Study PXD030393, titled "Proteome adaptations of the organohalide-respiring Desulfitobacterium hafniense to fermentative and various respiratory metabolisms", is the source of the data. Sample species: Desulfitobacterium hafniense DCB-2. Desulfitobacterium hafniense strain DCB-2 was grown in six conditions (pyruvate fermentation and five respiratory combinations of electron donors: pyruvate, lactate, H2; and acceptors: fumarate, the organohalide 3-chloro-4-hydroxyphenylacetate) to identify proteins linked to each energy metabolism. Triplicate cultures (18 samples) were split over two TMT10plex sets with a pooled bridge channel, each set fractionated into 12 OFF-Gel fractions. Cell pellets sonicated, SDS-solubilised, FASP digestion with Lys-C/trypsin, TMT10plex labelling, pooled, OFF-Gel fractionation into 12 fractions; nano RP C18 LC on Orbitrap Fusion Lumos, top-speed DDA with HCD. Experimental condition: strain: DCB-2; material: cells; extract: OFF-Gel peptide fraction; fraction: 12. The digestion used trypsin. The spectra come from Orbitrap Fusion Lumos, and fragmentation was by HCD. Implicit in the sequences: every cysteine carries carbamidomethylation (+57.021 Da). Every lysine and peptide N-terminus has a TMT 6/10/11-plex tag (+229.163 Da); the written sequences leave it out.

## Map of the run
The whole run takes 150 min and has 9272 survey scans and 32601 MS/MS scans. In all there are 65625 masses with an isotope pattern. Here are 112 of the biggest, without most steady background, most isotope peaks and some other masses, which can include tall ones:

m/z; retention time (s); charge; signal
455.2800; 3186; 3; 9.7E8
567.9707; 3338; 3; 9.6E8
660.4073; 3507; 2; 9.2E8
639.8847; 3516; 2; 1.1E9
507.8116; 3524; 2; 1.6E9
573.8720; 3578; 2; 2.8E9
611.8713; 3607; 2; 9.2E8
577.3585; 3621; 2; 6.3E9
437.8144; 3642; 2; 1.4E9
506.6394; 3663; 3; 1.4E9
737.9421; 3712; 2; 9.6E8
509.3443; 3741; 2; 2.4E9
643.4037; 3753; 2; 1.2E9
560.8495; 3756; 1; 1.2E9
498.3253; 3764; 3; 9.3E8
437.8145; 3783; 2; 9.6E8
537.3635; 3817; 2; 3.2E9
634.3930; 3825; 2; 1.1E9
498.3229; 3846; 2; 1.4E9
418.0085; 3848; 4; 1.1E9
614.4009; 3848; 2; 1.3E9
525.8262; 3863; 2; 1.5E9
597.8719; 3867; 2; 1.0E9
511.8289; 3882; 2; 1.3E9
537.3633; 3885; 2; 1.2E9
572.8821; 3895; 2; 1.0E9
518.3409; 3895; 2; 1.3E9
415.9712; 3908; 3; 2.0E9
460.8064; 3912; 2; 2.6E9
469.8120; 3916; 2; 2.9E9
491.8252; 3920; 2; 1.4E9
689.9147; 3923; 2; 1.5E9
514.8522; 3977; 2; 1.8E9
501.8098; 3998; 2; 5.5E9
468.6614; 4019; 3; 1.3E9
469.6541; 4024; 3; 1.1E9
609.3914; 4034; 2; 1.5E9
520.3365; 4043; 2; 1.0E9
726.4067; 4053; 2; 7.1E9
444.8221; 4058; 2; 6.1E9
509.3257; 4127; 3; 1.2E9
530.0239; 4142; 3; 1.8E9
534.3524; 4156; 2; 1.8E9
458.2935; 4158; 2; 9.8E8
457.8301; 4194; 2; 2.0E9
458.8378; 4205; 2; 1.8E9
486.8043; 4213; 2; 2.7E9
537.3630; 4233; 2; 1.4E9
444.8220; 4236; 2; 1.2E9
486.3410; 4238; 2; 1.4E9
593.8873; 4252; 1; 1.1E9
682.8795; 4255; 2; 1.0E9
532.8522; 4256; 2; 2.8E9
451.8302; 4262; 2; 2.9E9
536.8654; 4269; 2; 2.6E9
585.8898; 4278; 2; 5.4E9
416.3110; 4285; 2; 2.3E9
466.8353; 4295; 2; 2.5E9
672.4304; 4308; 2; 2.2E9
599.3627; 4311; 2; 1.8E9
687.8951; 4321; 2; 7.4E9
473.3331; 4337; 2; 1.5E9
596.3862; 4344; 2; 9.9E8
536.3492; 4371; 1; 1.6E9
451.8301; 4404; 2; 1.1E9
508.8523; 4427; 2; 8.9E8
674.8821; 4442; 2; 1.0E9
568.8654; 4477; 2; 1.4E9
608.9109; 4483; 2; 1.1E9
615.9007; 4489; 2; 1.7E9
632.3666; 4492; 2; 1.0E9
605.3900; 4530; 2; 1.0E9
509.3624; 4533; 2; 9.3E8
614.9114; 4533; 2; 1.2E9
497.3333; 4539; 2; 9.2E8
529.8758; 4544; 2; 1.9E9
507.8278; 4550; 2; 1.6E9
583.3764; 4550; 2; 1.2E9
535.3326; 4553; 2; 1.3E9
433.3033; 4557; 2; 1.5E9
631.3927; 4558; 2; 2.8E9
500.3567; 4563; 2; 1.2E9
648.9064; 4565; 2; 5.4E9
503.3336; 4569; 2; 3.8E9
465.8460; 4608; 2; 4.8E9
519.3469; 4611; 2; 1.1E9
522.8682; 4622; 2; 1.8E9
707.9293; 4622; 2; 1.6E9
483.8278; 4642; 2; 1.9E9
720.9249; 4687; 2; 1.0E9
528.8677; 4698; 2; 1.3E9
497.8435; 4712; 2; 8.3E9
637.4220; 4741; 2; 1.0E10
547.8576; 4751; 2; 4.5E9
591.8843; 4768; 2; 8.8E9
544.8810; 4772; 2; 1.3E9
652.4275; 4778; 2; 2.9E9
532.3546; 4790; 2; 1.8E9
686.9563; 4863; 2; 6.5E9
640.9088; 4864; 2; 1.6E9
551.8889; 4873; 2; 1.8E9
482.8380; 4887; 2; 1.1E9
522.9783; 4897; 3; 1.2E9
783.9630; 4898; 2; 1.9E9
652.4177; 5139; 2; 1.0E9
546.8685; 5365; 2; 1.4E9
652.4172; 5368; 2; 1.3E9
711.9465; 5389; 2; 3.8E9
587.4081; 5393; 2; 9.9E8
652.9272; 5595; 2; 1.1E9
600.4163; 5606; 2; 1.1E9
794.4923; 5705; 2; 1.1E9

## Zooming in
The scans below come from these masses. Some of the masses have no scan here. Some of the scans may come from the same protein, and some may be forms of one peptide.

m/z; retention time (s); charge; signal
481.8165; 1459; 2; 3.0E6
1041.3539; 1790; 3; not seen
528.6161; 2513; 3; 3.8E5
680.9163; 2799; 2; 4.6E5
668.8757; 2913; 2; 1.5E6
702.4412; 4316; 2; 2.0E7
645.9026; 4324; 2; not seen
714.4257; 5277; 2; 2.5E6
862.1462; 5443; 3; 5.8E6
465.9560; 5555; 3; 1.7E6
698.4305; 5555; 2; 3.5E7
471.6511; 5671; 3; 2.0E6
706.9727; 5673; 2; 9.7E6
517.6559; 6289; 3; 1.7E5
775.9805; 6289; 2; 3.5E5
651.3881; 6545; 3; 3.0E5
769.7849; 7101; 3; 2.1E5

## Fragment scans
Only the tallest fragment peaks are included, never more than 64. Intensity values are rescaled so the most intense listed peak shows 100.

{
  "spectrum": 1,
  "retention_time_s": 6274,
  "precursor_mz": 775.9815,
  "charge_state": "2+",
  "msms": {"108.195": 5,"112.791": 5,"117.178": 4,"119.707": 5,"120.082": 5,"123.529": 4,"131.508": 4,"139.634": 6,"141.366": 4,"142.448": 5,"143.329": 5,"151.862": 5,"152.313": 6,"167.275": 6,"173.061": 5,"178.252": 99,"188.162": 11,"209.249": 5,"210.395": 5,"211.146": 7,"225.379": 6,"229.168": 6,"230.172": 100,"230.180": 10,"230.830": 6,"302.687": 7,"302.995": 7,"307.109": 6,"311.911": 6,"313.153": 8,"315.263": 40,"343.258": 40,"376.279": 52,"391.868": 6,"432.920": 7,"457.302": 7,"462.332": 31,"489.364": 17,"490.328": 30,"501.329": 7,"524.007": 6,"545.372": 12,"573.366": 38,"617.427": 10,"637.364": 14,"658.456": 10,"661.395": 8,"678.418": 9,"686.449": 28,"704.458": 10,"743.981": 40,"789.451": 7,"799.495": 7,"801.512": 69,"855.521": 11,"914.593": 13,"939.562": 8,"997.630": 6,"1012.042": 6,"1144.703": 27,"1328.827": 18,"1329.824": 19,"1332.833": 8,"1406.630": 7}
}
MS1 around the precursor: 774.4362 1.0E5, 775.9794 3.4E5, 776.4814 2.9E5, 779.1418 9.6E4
Shortlist:
1) IFM(ox)LPSQIK (prob. 99%)
Protein: Threonine--tRNA ligase (thrS, B8FZH0)
What each peak is:
  120.082 Imm-F
  230.172 whole tag
  313.153 internal PSQ
  315.263 a1
  343.258 b1
  376.279 y1
  462.332 a2
  489.364 y2
  490.328 b2
  573.366 b3-CH4SO
  617.427 y3
  637.364 b3
  686.449 y4-H2O
  704.458 y4
  743.981 p-CH4SO^2
  801.512 y5
  914.593 y6
  997.630 y7-CH4SO
  1144.703 y8-CH4SO

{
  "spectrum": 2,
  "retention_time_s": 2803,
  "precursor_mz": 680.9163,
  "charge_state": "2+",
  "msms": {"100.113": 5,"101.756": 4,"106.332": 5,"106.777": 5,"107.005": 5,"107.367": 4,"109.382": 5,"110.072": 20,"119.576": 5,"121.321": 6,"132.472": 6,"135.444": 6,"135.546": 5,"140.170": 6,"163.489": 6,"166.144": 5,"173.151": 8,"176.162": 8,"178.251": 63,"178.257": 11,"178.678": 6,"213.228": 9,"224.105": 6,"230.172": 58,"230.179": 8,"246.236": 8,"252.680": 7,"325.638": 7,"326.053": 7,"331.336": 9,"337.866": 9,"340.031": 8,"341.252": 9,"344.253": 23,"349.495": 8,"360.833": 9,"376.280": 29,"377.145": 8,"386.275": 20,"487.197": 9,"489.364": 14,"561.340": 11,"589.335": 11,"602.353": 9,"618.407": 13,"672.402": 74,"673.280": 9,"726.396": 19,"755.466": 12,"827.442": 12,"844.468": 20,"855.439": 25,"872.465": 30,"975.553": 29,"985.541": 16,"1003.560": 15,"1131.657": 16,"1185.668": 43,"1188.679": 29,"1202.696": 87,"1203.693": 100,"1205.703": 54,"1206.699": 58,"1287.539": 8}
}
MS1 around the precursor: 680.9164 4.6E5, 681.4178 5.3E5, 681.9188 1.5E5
Shortlist:
1) RGYHEIK (prob. 95%)
Protein: Threonine--tRNA ligase (thrS, B8FZH0)
What each peak is:
  110.072 Imm-H
  230.172 whole tag
  376.280 y1
  386.275 b1
  487.197 internal GYHE
  489.364 y2
  589.335 b3-NH3
  618.407 y3
  672.402 p-NH3^2
  726.396 b4-NH3
  755.466 y4
  844.468 a5
  855.439 b5-NH3
  872.465 b5
  975.553 y6
  985.541 b6

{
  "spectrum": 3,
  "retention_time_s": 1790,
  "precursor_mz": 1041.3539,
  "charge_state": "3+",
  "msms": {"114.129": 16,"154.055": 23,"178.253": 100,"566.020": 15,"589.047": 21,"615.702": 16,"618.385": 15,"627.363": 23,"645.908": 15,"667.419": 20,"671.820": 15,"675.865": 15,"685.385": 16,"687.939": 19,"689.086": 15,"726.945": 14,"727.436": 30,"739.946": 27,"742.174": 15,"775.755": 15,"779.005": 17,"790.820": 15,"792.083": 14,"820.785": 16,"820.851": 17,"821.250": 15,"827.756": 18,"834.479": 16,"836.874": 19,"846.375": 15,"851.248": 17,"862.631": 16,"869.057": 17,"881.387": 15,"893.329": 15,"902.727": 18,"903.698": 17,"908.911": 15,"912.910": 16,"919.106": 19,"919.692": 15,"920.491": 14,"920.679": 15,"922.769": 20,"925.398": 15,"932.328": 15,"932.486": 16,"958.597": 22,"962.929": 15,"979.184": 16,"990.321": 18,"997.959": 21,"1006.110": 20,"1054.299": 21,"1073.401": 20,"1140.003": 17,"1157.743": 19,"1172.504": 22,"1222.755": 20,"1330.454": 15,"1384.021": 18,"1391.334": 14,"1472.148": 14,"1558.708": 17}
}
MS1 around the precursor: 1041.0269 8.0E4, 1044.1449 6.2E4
Shortlist: no peptide assigned

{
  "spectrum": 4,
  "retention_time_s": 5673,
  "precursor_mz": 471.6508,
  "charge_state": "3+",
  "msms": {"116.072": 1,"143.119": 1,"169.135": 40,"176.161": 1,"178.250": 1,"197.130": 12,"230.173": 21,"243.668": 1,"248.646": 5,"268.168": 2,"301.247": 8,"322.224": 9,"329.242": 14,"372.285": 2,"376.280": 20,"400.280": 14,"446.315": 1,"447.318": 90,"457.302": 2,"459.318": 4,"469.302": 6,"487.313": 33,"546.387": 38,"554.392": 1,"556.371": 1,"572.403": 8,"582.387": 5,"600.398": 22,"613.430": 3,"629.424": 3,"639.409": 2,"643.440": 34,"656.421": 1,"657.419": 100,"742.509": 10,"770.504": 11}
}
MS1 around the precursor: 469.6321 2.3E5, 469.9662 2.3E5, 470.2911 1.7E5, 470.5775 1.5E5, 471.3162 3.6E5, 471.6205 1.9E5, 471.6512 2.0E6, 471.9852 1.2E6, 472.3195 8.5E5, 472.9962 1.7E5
Shortlist:
1) VASLGIPVAK (prob. 99%)
Protein: Pyrimidine-nucleoside phosphorylase (Dhaf_3447, B8FPN3)
What each peak is:
  169.135 internal PV-CO
  197.130 internal PV
  230.173 whole tag
  268.168 internal GIP
  301.247 a1
  322.224 y4^2
  329.242 b1
  372.285 a2
  376.280 y1
  400.280 b2
  447.318 y2
  459.318 a3
  469.302 b3-H2O
  487.313 b3
  546.387 y3
  572.403 a4
  582.387 b4-H2O
  600.398 b4
  629.424 a5
  639.409 b5-H2O
  643.440 y4
  657.419 b5
  742.509 a6
  770.504 b6

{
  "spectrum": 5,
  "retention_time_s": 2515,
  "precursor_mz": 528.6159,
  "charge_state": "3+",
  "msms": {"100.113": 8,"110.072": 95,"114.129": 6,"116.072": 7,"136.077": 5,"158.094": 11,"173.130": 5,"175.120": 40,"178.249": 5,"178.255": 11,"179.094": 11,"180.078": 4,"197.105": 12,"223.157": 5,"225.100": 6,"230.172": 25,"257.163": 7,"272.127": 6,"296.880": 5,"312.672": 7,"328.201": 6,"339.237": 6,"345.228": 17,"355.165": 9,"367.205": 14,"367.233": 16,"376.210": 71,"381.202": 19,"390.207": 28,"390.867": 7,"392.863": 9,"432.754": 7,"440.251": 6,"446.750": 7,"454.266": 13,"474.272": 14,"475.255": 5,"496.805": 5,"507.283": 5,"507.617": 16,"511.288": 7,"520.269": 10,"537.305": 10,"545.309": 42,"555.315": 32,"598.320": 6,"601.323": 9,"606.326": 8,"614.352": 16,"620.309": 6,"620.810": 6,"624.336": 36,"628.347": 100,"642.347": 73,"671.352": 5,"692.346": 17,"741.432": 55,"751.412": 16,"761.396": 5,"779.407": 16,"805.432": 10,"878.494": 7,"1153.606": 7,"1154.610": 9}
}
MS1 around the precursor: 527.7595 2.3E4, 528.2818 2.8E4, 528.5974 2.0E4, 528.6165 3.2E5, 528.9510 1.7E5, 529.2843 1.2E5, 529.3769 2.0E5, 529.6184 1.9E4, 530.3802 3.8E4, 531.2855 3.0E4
Shortlist:
1) HSTSHLM(ox)AEAVR (prob. 99%)
Protein: Threonine--tRNA ligase (thrS, B8FZH0)
What each peak is:
  110.072 Imm-H
  158.094 y1-NH3
  175.120 y1
  197.105 internal SH-CO
  225.100 internal SH
  230.172 whole tag
  257.163 y2-NH3
  272.127 internal AEA
  312.672 b4-H2O^2
  328.201 y3-NH3
  339.237 a1
  345.228 y3
  367.233 b1
  381.202 b5-H2O^2
  390.207 b5^2
  446.750 b6^2
  454.266 b2
  474.272 y4
  507.283 p-CH4SO^3
  520.269 b7^2
  537.305 b3-H2O
  545.309 y5
  555.315 b3
  614.352 a4
  620.309 b9^2
  620.810 b9^2 13C
  624.336 b4-H2O
  628.347 y6-CH4SO
  642.347 b4
  692.346 y6
  741.432 y7-CH4SO
  751.412 a5
  761.396 b5-H2O
  779.407 b5
  805.432 y7
  878.494 y8-CH4SO
  1153.606 y11-CH4SO
  1154.610 y11-CH4SO 13C

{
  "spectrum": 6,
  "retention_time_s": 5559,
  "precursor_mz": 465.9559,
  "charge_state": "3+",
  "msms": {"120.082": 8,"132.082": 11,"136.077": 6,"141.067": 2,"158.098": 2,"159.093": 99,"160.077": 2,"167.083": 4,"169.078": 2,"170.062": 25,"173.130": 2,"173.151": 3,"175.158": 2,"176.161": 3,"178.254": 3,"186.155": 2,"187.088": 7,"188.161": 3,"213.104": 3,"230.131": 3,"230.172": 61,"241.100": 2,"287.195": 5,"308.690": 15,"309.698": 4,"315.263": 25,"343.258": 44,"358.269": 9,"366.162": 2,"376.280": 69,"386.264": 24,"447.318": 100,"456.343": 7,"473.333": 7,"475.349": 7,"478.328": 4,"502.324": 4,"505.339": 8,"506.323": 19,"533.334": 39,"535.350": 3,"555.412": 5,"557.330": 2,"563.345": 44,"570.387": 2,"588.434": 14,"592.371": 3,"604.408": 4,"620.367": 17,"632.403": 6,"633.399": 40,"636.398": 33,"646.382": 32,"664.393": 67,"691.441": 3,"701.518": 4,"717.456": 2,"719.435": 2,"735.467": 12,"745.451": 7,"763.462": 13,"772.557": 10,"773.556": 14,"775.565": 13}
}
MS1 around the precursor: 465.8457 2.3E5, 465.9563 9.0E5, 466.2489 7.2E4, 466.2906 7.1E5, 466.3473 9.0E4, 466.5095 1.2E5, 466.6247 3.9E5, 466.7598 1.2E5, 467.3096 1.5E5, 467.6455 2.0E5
Shortlist:
1) IYGTVWAK (prob. 99%)
Protein: Threonine--tRNA ligase (thrS, B8FZH0)
What each peak is:
  136.077 Imm-Y
  159.093 Imm-W
  230.172 whole tag
  308.690 y3-NH3^2
  315.263 a1
  343.258 b1
  358.269 y1-H2O
  376.280 y1
  447.318 y2
  478.328 a2
  506.323 b2
  535.350 a3
  563.345 b3
  633.399 y3
  636.398 a4
  646.382 b4-H2O
  664.393 b4
  735.467 a5
  745.451 b5-H2O
  763.462 b5

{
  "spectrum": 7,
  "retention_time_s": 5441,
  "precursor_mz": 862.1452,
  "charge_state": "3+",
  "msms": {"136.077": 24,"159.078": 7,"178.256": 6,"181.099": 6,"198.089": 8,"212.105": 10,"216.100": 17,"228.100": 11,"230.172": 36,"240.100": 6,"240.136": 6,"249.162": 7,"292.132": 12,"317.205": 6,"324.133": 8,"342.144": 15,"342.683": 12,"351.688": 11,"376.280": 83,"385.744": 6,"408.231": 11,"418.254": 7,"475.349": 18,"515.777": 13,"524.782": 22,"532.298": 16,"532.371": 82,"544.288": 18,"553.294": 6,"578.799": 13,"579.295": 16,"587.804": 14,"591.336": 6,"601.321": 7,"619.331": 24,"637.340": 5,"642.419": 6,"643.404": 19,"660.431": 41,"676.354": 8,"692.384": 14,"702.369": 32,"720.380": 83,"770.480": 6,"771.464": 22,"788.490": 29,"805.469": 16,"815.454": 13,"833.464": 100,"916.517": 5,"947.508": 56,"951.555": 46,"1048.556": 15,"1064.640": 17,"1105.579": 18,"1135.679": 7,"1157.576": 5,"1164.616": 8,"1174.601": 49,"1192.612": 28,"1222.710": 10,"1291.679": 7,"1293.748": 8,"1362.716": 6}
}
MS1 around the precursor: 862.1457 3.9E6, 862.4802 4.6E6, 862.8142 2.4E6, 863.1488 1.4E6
Shortlist:
1) STNSTINTGSVASALYQQGVK (prob. 99%)
Protein: succinate dehydrogenase (Dhaf_0744, B8FW22)
What each peak is:
  136.077 Imm-Y
  159.078 internal TG
  198.089 internal TN-H2O
  216.100 internal TN
  230.172 whole tag
  292.132 internal YQ
  317.205 b1
  376.280 y1
  418.254 b2
  475.349 y2
  532.298 b3
  532.371 y3
  591.336 a4
  601.321 b4-H2O
  619.331 b4
  642.419 y4-H2O
  643.404 y4-NH3
  660.431 y4
  692.384 a5
  702.369 b5-H2O
  720.380 b5
  771.464 y5-NH3
  788.490 y5
  805.469 a6
  815.454 b6-H2O
  833.464 b6
  947.508 b7
  951.555 y6
  1048.556 b8
  1064.640 y7
  1105.579 b9
  1135.679 y8
  1164.616 a10
  1174.601 b10-H2O
  1192.612 b10
  1222.710 y9
  1291.679 b11
  1293.748 y10
  1362.716 b12

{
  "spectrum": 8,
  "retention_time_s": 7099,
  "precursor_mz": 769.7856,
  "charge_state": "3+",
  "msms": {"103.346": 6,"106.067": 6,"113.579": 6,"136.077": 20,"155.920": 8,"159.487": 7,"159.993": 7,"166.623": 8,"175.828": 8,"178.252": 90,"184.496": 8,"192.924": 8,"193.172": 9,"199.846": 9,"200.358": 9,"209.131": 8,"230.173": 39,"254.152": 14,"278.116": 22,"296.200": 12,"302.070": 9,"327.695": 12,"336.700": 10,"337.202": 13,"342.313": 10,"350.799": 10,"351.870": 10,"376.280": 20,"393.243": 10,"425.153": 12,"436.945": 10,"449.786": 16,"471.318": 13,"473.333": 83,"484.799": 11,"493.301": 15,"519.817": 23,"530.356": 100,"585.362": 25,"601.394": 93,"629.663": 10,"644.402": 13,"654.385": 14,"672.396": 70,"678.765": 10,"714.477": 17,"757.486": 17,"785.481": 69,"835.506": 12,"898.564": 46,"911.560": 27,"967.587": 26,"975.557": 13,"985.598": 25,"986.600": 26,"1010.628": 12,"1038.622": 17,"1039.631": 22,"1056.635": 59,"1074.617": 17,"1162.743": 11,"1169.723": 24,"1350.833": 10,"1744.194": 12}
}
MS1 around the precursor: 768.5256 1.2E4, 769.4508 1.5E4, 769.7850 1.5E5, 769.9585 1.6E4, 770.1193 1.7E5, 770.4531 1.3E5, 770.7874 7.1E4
Shortlist:
1) LGANSLLSAIYGGM(ox)IAGPK (prob. 99%)
Protein: succinate dehydrogenase (Dhaf_0744, B8FW22)
What each peak is:
  136.077 Imm-Y
  230.173 whole tag
  278.116 internal YGG
  376.280 y1
  425.153 internal YGGM(ox)
  471.318 b3
  473.333 y2
  530.356 y3
  585.362 b4
  601.394 y4
  644.402 a5
  654.385 b5-H2O
  672.396 b5
  714.477 y5
  757.486 a6
  785.481 b6
  898.564 b7
  911.560 y8-CH4SO
  967.587 b8-H2O
  975.557 y8
  985.598 b8
  986.600 b8 13C
  1038.622 b9-H2O
  1056.635 b9
  1169.723 b10

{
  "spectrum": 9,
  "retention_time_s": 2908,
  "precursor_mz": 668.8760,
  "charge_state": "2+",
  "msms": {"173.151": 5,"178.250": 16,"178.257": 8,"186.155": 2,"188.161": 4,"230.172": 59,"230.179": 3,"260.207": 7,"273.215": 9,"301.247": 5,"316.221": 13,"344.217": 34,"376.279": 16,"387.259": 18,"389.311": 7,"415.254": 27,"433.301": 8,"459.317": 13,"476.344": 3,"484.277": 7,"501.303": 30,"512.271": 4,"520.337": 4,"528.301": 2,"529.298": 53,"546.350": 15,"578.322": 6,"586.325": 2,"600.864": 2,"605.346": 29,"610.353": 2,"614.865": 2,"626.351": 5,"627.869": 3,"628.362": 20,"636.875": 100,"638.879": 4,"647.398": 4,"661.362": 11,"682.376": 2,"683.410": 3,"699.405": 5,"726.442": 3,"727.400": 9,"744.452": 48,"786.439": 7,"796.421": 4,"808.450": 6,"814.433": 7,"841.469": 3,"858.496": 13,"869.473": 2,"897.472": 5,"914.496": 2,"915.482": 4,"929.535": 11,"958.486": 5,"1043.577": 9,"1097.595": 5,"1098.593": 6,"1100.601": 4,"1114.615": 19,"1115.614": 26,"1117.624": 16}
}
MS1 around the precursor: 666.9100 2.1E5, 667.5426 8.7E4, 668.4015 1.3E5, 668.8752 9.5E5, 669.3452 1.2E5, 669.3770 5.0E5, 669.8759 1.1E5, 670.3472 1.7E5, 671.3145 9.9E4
Shortlist:
1) NANPTSM(ox)K (prob. 99%)
Protein: UDP-N-acetylmuramoyl-tripeptide--D-alanyl-D-alanine ligase (murF, B8FT60)
What each peak is:
  230.172 whole tag
  316.221 a1
  344.217 b1
  376.279 y1
  387.259 a2
  415.254 b2
  459.317 y2-CH4SO
  501.303 a3
  512.271 b3-NH3
  529.298 b3
  546.350 y3-CH4SO
  610.353 y3
  626.351 b4
  636.875 p-CH4SO^2
  647.398 y4-CH4SO
  699.405 a5
  727.400 b5
  744.452 y5-CH4SO
  786.439 a6
  796.421 b6-H2O
  808.450 y5
  814.433 b6
  858.496 y6-CH4SO
  897.472 b7-CH4SO
  929.535 y7-CH4SO

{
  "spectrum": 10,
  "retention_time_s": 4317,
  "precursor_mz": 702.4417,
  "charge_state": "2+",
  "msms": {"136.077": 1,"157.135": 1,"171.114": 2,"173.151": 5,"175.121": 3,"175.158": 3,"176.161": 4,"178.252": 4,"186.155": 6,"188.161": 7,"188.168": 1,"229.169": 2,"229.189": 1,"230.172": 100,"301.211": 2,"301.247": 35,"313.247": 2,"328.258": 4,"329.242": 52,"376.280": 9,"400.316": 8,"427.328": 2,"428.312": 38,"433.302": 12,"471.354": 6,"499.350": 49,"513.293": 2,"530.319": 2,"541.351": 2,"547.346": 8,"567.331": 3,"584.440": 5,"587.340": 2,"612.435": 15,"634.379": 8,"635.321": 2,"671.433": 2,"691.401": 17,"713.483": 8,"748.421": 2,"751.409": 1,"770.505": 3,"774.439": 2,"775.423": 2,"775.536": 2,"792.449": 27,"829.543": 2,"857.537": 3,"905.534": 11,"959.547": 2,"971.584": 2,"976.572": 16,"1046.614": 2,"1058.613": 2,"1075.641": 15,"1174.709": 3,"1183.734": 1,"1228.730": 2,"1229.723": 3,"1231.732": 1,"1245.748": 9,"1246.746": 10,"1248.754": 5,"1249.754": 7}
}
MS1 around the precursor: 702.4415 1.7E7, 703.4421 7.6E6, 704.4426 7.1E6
Shortlist:
1) VVAITGSNGK (prob. 99%)
Protein: UDP-N-acetylmuramoyl-tripeptide--D-alanyl-D-alanine ligase (murF, B8FT60)
What each peak is:
  171.114 internal VA
  230.172 whole tag
  301.247 a1
  329.242 b1
  376.280 y1
  400.316 a2
  428.312 b2
  433.302 y2
  471.354 a3
  499.350 b3
  530.319 y3-NH3
  547.346 y3
  584.440 a4
  612.435 b4
  634.379 y4
  691.401 y5
  713.483 b5
  770.505 b6
  774.439 y6-H2O
  775.423 y6-NH3
  792.449 y6
  829.543 a7
  857.537 b7
  905.534 y7
  959.547 y8-NH3
  971.584 b8
  976.572 y8
  1058.613 y9-NH3
  1075.641 y9

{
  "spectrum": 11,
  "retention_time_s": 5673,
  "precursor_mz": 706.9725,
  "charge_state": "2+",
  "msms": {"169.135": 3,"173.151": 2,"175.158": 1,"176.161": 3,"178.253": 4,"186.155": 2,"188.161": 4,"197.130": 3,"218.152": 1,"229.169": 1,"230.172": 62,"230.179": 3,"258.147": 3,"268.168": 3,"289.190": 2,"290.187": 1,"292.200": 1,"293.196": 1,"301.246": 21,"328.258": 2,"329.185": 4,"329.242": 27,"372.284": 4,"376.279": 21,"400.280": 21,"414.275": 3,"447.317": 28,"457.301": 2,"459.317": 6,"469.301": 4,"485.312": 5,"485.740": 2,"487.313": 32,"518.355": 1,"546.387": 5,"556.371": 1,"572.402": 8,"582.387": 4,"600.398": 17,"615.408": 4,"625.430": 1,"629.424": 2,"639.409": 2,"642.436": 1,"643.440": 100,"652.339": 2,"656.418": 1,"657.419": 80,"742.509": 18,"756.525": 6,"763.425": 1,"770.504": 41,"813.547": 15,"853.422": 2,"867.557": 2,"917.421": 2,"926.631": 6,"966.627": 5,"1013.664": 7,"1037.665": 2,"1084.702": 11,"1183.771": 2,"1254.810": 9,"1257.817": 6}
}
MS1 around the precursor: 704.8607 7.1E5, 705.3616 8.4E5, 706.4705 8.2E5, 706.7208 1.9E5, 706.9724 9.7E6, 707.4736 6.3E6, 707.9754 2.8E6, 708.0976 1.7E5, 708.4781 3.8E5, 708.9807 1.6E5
The same neutral mass as scan 4, in a different charge state and at about the same time. Recurring here: that scan's b3, b4, b5, b6, y1, y2, y3 and y4.
Shortlist:
1) VASLGIPVAK (prob. 99%)
Protein: Pyrimidine-nucleoside phosphorylase (Dhaf_3447, B8FPN3)
What each peak is:
  169.135 internal PV-CO
  197.130 internal PV
  230.172 whole tag
  258.147 internal SLG
  268.168 internal GIP
  301.246 a1
  329.185 internal ASLG
  329.242 b1
  372.284 a2
  376.279 y1
  400.280 b2
  447.317 y2
  459.317 a3
  469.301 b3-H2O
  487.313 b3
  546.387 y3
  572.402 a4
  582.387 b4-H2O
  600.398 b4
  625.430 y4-H2O
  629.424 a5
  639.409 b5-H2O
  643.440 y4
  657.419 b5
  742.509 a6
  756.525 y5
  770.504 b6
  813.547 y6
  867.557 b7
  926.631 y7
  966.627 b8
  1013.664 y8
  1037.665 b9
  1084.702 y9

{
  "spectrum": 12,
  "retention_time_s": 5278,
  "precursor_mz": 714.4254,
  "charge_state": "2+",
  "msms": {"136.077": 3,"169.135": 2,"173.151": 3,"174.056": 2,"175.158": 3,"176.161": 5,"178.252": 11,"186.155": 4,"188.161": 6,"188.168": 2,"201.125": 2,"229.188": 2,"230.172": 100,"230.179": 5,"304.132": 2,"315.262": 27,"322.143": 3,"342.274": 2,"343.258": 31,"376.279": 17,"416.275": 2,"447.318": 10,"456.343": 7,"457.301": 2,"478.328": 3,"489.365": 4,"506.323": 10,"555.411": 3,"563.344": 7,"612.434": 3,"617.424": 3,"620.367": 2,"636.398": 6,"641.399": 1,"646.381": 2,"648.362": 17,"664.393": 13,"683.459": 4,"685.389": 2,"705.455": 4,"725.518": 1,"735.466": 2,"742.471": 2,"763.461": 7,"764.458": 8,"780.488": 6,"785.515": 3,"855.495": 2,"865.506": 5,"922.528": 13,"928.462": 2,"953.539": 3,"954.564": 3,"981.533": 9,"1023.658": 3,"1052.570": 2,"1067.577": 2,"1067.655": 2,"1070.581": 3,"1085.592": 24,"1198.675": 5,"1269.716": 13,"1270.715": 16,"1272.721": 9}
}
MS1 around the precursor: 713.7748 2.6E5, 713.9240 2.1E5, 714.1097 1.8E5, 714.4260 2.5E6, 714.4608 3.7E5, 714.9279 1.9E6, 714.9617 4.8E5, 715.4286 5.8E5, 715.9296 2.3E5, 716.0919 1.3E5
Against scan 6, this peptide measures about 31.99 Da heavier. Shared peaks include that scan's b1, b2, b3, b4, b5, y1 and y2.
Shortlist:
1) IYGTVW(diox)AK (prob. 90%)
Protein: Threonine--tRNA ligase (thrS, B8FZH0)
What each peak is:
  136.077 Imm-Y
  201.125 internal TV
  230.172 whole tag
  304.132 internal YGT-H2O
  315.262 a1
  322.143 internal YGT
  343.258 b1
  376.279 y1
  447.318 y2
  478.328 a2
  506.323 b2
  563.344 b3
  636.398 a4
  646.381 b4-H2O
  648.362 y3-NH3
  664.393 b4
  735.466 a5
  763.461 b5
  764.458 y4
  865.506 y5
  922.528 y6
  953.539 a6
  981.533 b6
  1052.570 b7
  1067.577 y7-H2O
  1085.592 y7

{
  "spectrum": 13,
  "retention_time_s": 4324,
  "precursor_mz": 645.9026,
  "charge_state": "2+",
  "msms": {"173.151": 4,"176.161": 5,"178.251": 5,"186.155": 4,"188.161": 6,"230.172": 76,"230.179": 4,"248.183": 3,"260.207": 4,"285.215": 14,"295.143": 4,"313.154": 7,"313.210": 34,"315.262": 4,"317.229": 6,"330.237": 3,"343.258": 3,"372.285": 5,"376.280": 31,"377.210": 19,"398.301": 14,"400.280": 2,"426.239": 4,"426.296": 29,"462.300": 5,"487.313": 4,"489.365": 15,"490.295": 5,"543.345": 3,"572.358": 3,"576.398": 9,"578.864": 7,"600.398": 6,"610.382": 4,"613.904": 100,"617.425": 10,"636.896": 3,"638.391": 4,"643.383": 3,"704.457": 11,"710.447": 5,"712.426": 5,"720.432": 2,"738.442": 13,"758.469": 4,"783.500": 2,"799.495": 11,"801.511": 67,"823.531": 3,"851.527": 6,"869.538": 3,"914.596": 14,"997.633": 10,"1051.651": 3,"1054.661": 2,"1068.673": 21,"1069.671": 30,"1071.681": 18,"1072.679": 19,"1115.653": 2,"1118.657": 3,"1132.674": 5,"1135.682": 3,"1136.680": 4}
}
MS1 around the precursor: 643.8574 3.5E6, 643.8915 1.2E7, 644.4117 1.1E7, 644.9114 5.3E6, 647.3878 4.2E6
Relative to scan 1, this peptide measures about 260.16 Da lighter. The peaks in common include that scan's y1, y2, y3, y4, y5 and y6. Moved by the same mass: scan 1's b3 to 377.210 (b1 here).
Shortlist:
1) M(ox)LPSQIK (prob. 99%)
Protein: Threonine--tRNA ligase (thrS, B8FZH0)
What each peak is:
  230.172 whole tag
  295.143 internal PSQ-H2O
  313.154 internal PSQ
  376.280 y1
  377.210 b1
  426.239 internal LPSQ
  426.296 b2-CH4SO
  462.300 a2
  489.365 y2
  490.295 b2
  600.398 y3-NH3
  610.382 b4-CH4SO
  613.904 p-CH4SO^2
  617.425 y3
  636.896 p-H2O^2
  704.457 y4
  738.442 b5-CH4SO
  783.500 y5-H2O
  801.511 y5
  851.527 b6-CH4SO
  914.596 y6

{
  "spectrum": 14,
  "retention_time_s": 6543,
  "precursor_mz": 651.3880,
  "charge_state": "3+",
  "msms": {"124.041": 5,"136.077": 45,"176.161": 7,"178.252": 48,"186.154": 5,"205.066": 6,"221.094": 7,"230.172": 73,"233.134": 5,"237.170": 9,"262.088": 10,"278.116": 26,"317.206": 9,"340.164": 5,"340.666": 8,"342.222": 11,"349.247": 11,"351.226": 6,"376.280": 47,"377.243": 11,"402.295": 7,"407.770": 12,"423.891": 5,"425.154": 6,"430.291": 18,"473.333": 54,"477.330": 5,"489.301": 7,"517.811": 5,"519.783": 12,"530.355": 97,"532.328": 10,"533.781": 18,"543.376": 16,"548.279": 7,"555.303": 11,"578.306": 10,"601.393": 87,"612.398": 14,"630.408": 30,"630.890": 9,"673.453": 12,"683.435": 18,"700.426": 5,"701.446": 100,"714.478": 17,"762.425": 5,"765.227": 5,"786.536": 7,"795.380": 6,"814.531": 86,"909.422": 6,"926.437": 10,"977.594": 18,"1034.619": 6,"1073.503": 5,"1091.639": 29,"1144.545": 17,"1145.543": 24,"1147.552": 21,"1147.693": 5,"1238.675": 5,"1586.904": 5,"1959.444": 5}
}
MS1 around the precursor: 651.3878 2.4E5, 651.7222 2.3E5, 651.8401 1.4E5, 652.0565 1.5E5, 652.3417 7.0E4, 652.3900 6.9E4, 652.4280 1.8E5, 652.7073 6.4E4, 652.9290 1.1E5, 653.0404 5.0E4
Relative to scan 8, this peptide measures about 355.19 Da lighter. Recurring here: that scan's y1, y2, y3, y4 and y5. Moved by the same mass: scan 8's b5 to 317.206 (b1 here), b6 to 430.291 (b2 here), b7 to 543.376 (b3 here), b8 to 630.408 (b4 here), b9 to 701.446 (b5 here).
Shortlist:
1) SLLSAIYGGM(ox)IAGPK (prob. 99%)
Protein: succinate dehydrogenase (Dhaf_0744, B8FW22)
What each peak is:
  136.077 Imm-Y
  205.066 internal GM(ox)
  221.094 internal YG
  230.172 whole tag
  237.170 y2^2
  262.088 internal GGM(ox)
  278.116 internal YGG
  317.206 b1
  376.280 y1
  402.295 a2
  425.154 internal YGGM(ox)
  430.291 b2
  473.333 y2
  530.355 y3
  543.376 b3
  601.393 y4
  612.398 b4-H2O
  630.408 b4
  673.453 a5
  683.435 b5-H2O
  701.446 b5
  714.478 y5
  786.536 a6
  814.531 b6
  977.594 b7
  1034.619 b8
  1091.639 b9
  1238.675 b10

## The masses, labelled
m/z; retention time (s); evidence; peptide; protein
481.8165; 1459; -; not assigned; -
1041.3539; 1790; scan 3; not assigned; -
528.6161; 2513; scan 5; HSTSHLM(ox)AEAVR; thrS
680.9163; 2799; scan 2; RGYHEIK; thrS
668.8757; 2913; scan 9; NANPTSM(ox)K; murF
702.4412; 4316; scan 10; VVAITGSNGK; murF
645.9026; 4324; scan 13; M(ox)LPSQIK; thrS
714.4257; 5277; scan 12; IYGTVW(diox)AK; thrS
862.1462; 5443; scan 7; STNSTINTGSVASALYQQGVK; succinate dehydrogenase (B8FW22)
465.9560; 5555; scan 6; IYGTVWAK; thrS
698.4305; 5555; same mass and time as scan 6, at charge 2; IYGTVWAK; thrS
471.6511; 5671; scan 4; VASLGIPVAK; Pyrimidine-nucleoside phosphorylase (B8FPN3)
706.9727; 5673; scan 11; VASLGIPVAK; Pyrimidine-nucleoside phosphorylase (B8FPN3)
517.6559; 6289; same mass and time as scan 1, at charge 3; IFM(ox)LPSQIK; thrS
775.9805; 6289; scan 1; IFM(ox)LPSQIK; thrS
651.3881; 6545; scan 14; SLLSAIYGGM(ox)IAGPK; succinate dehydrogenase (B8FW22)
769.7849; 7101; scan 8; LGANSLLSAIYGGM(ox)IAGPK; succinate dehydrogenase (B8FW22)

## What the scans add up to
- Scans 1, 2, 5, 6, 12 and 13: 5 peptides of Threonine--tRNA ligase (thrS, B8FZH0). These scans cover residues 74-85, 218-225, 288-294 and 386-394 of its 639 residues.
- Scans 7, 8 and 14: 3 peptides of succinate dehydrogenase (Dhaf_0744, B8FW22). These scans cover residues 203-223 and 384-402 of its 578 residues.
- Scans 9 and 10: 2 peptides of UDP-N-acetylmuramoyl-tripeptide--D-alanyl-D-alanine ligase (murF, B8FT60). These scans cover residues 110-119 and 358-365 of its 482 residues.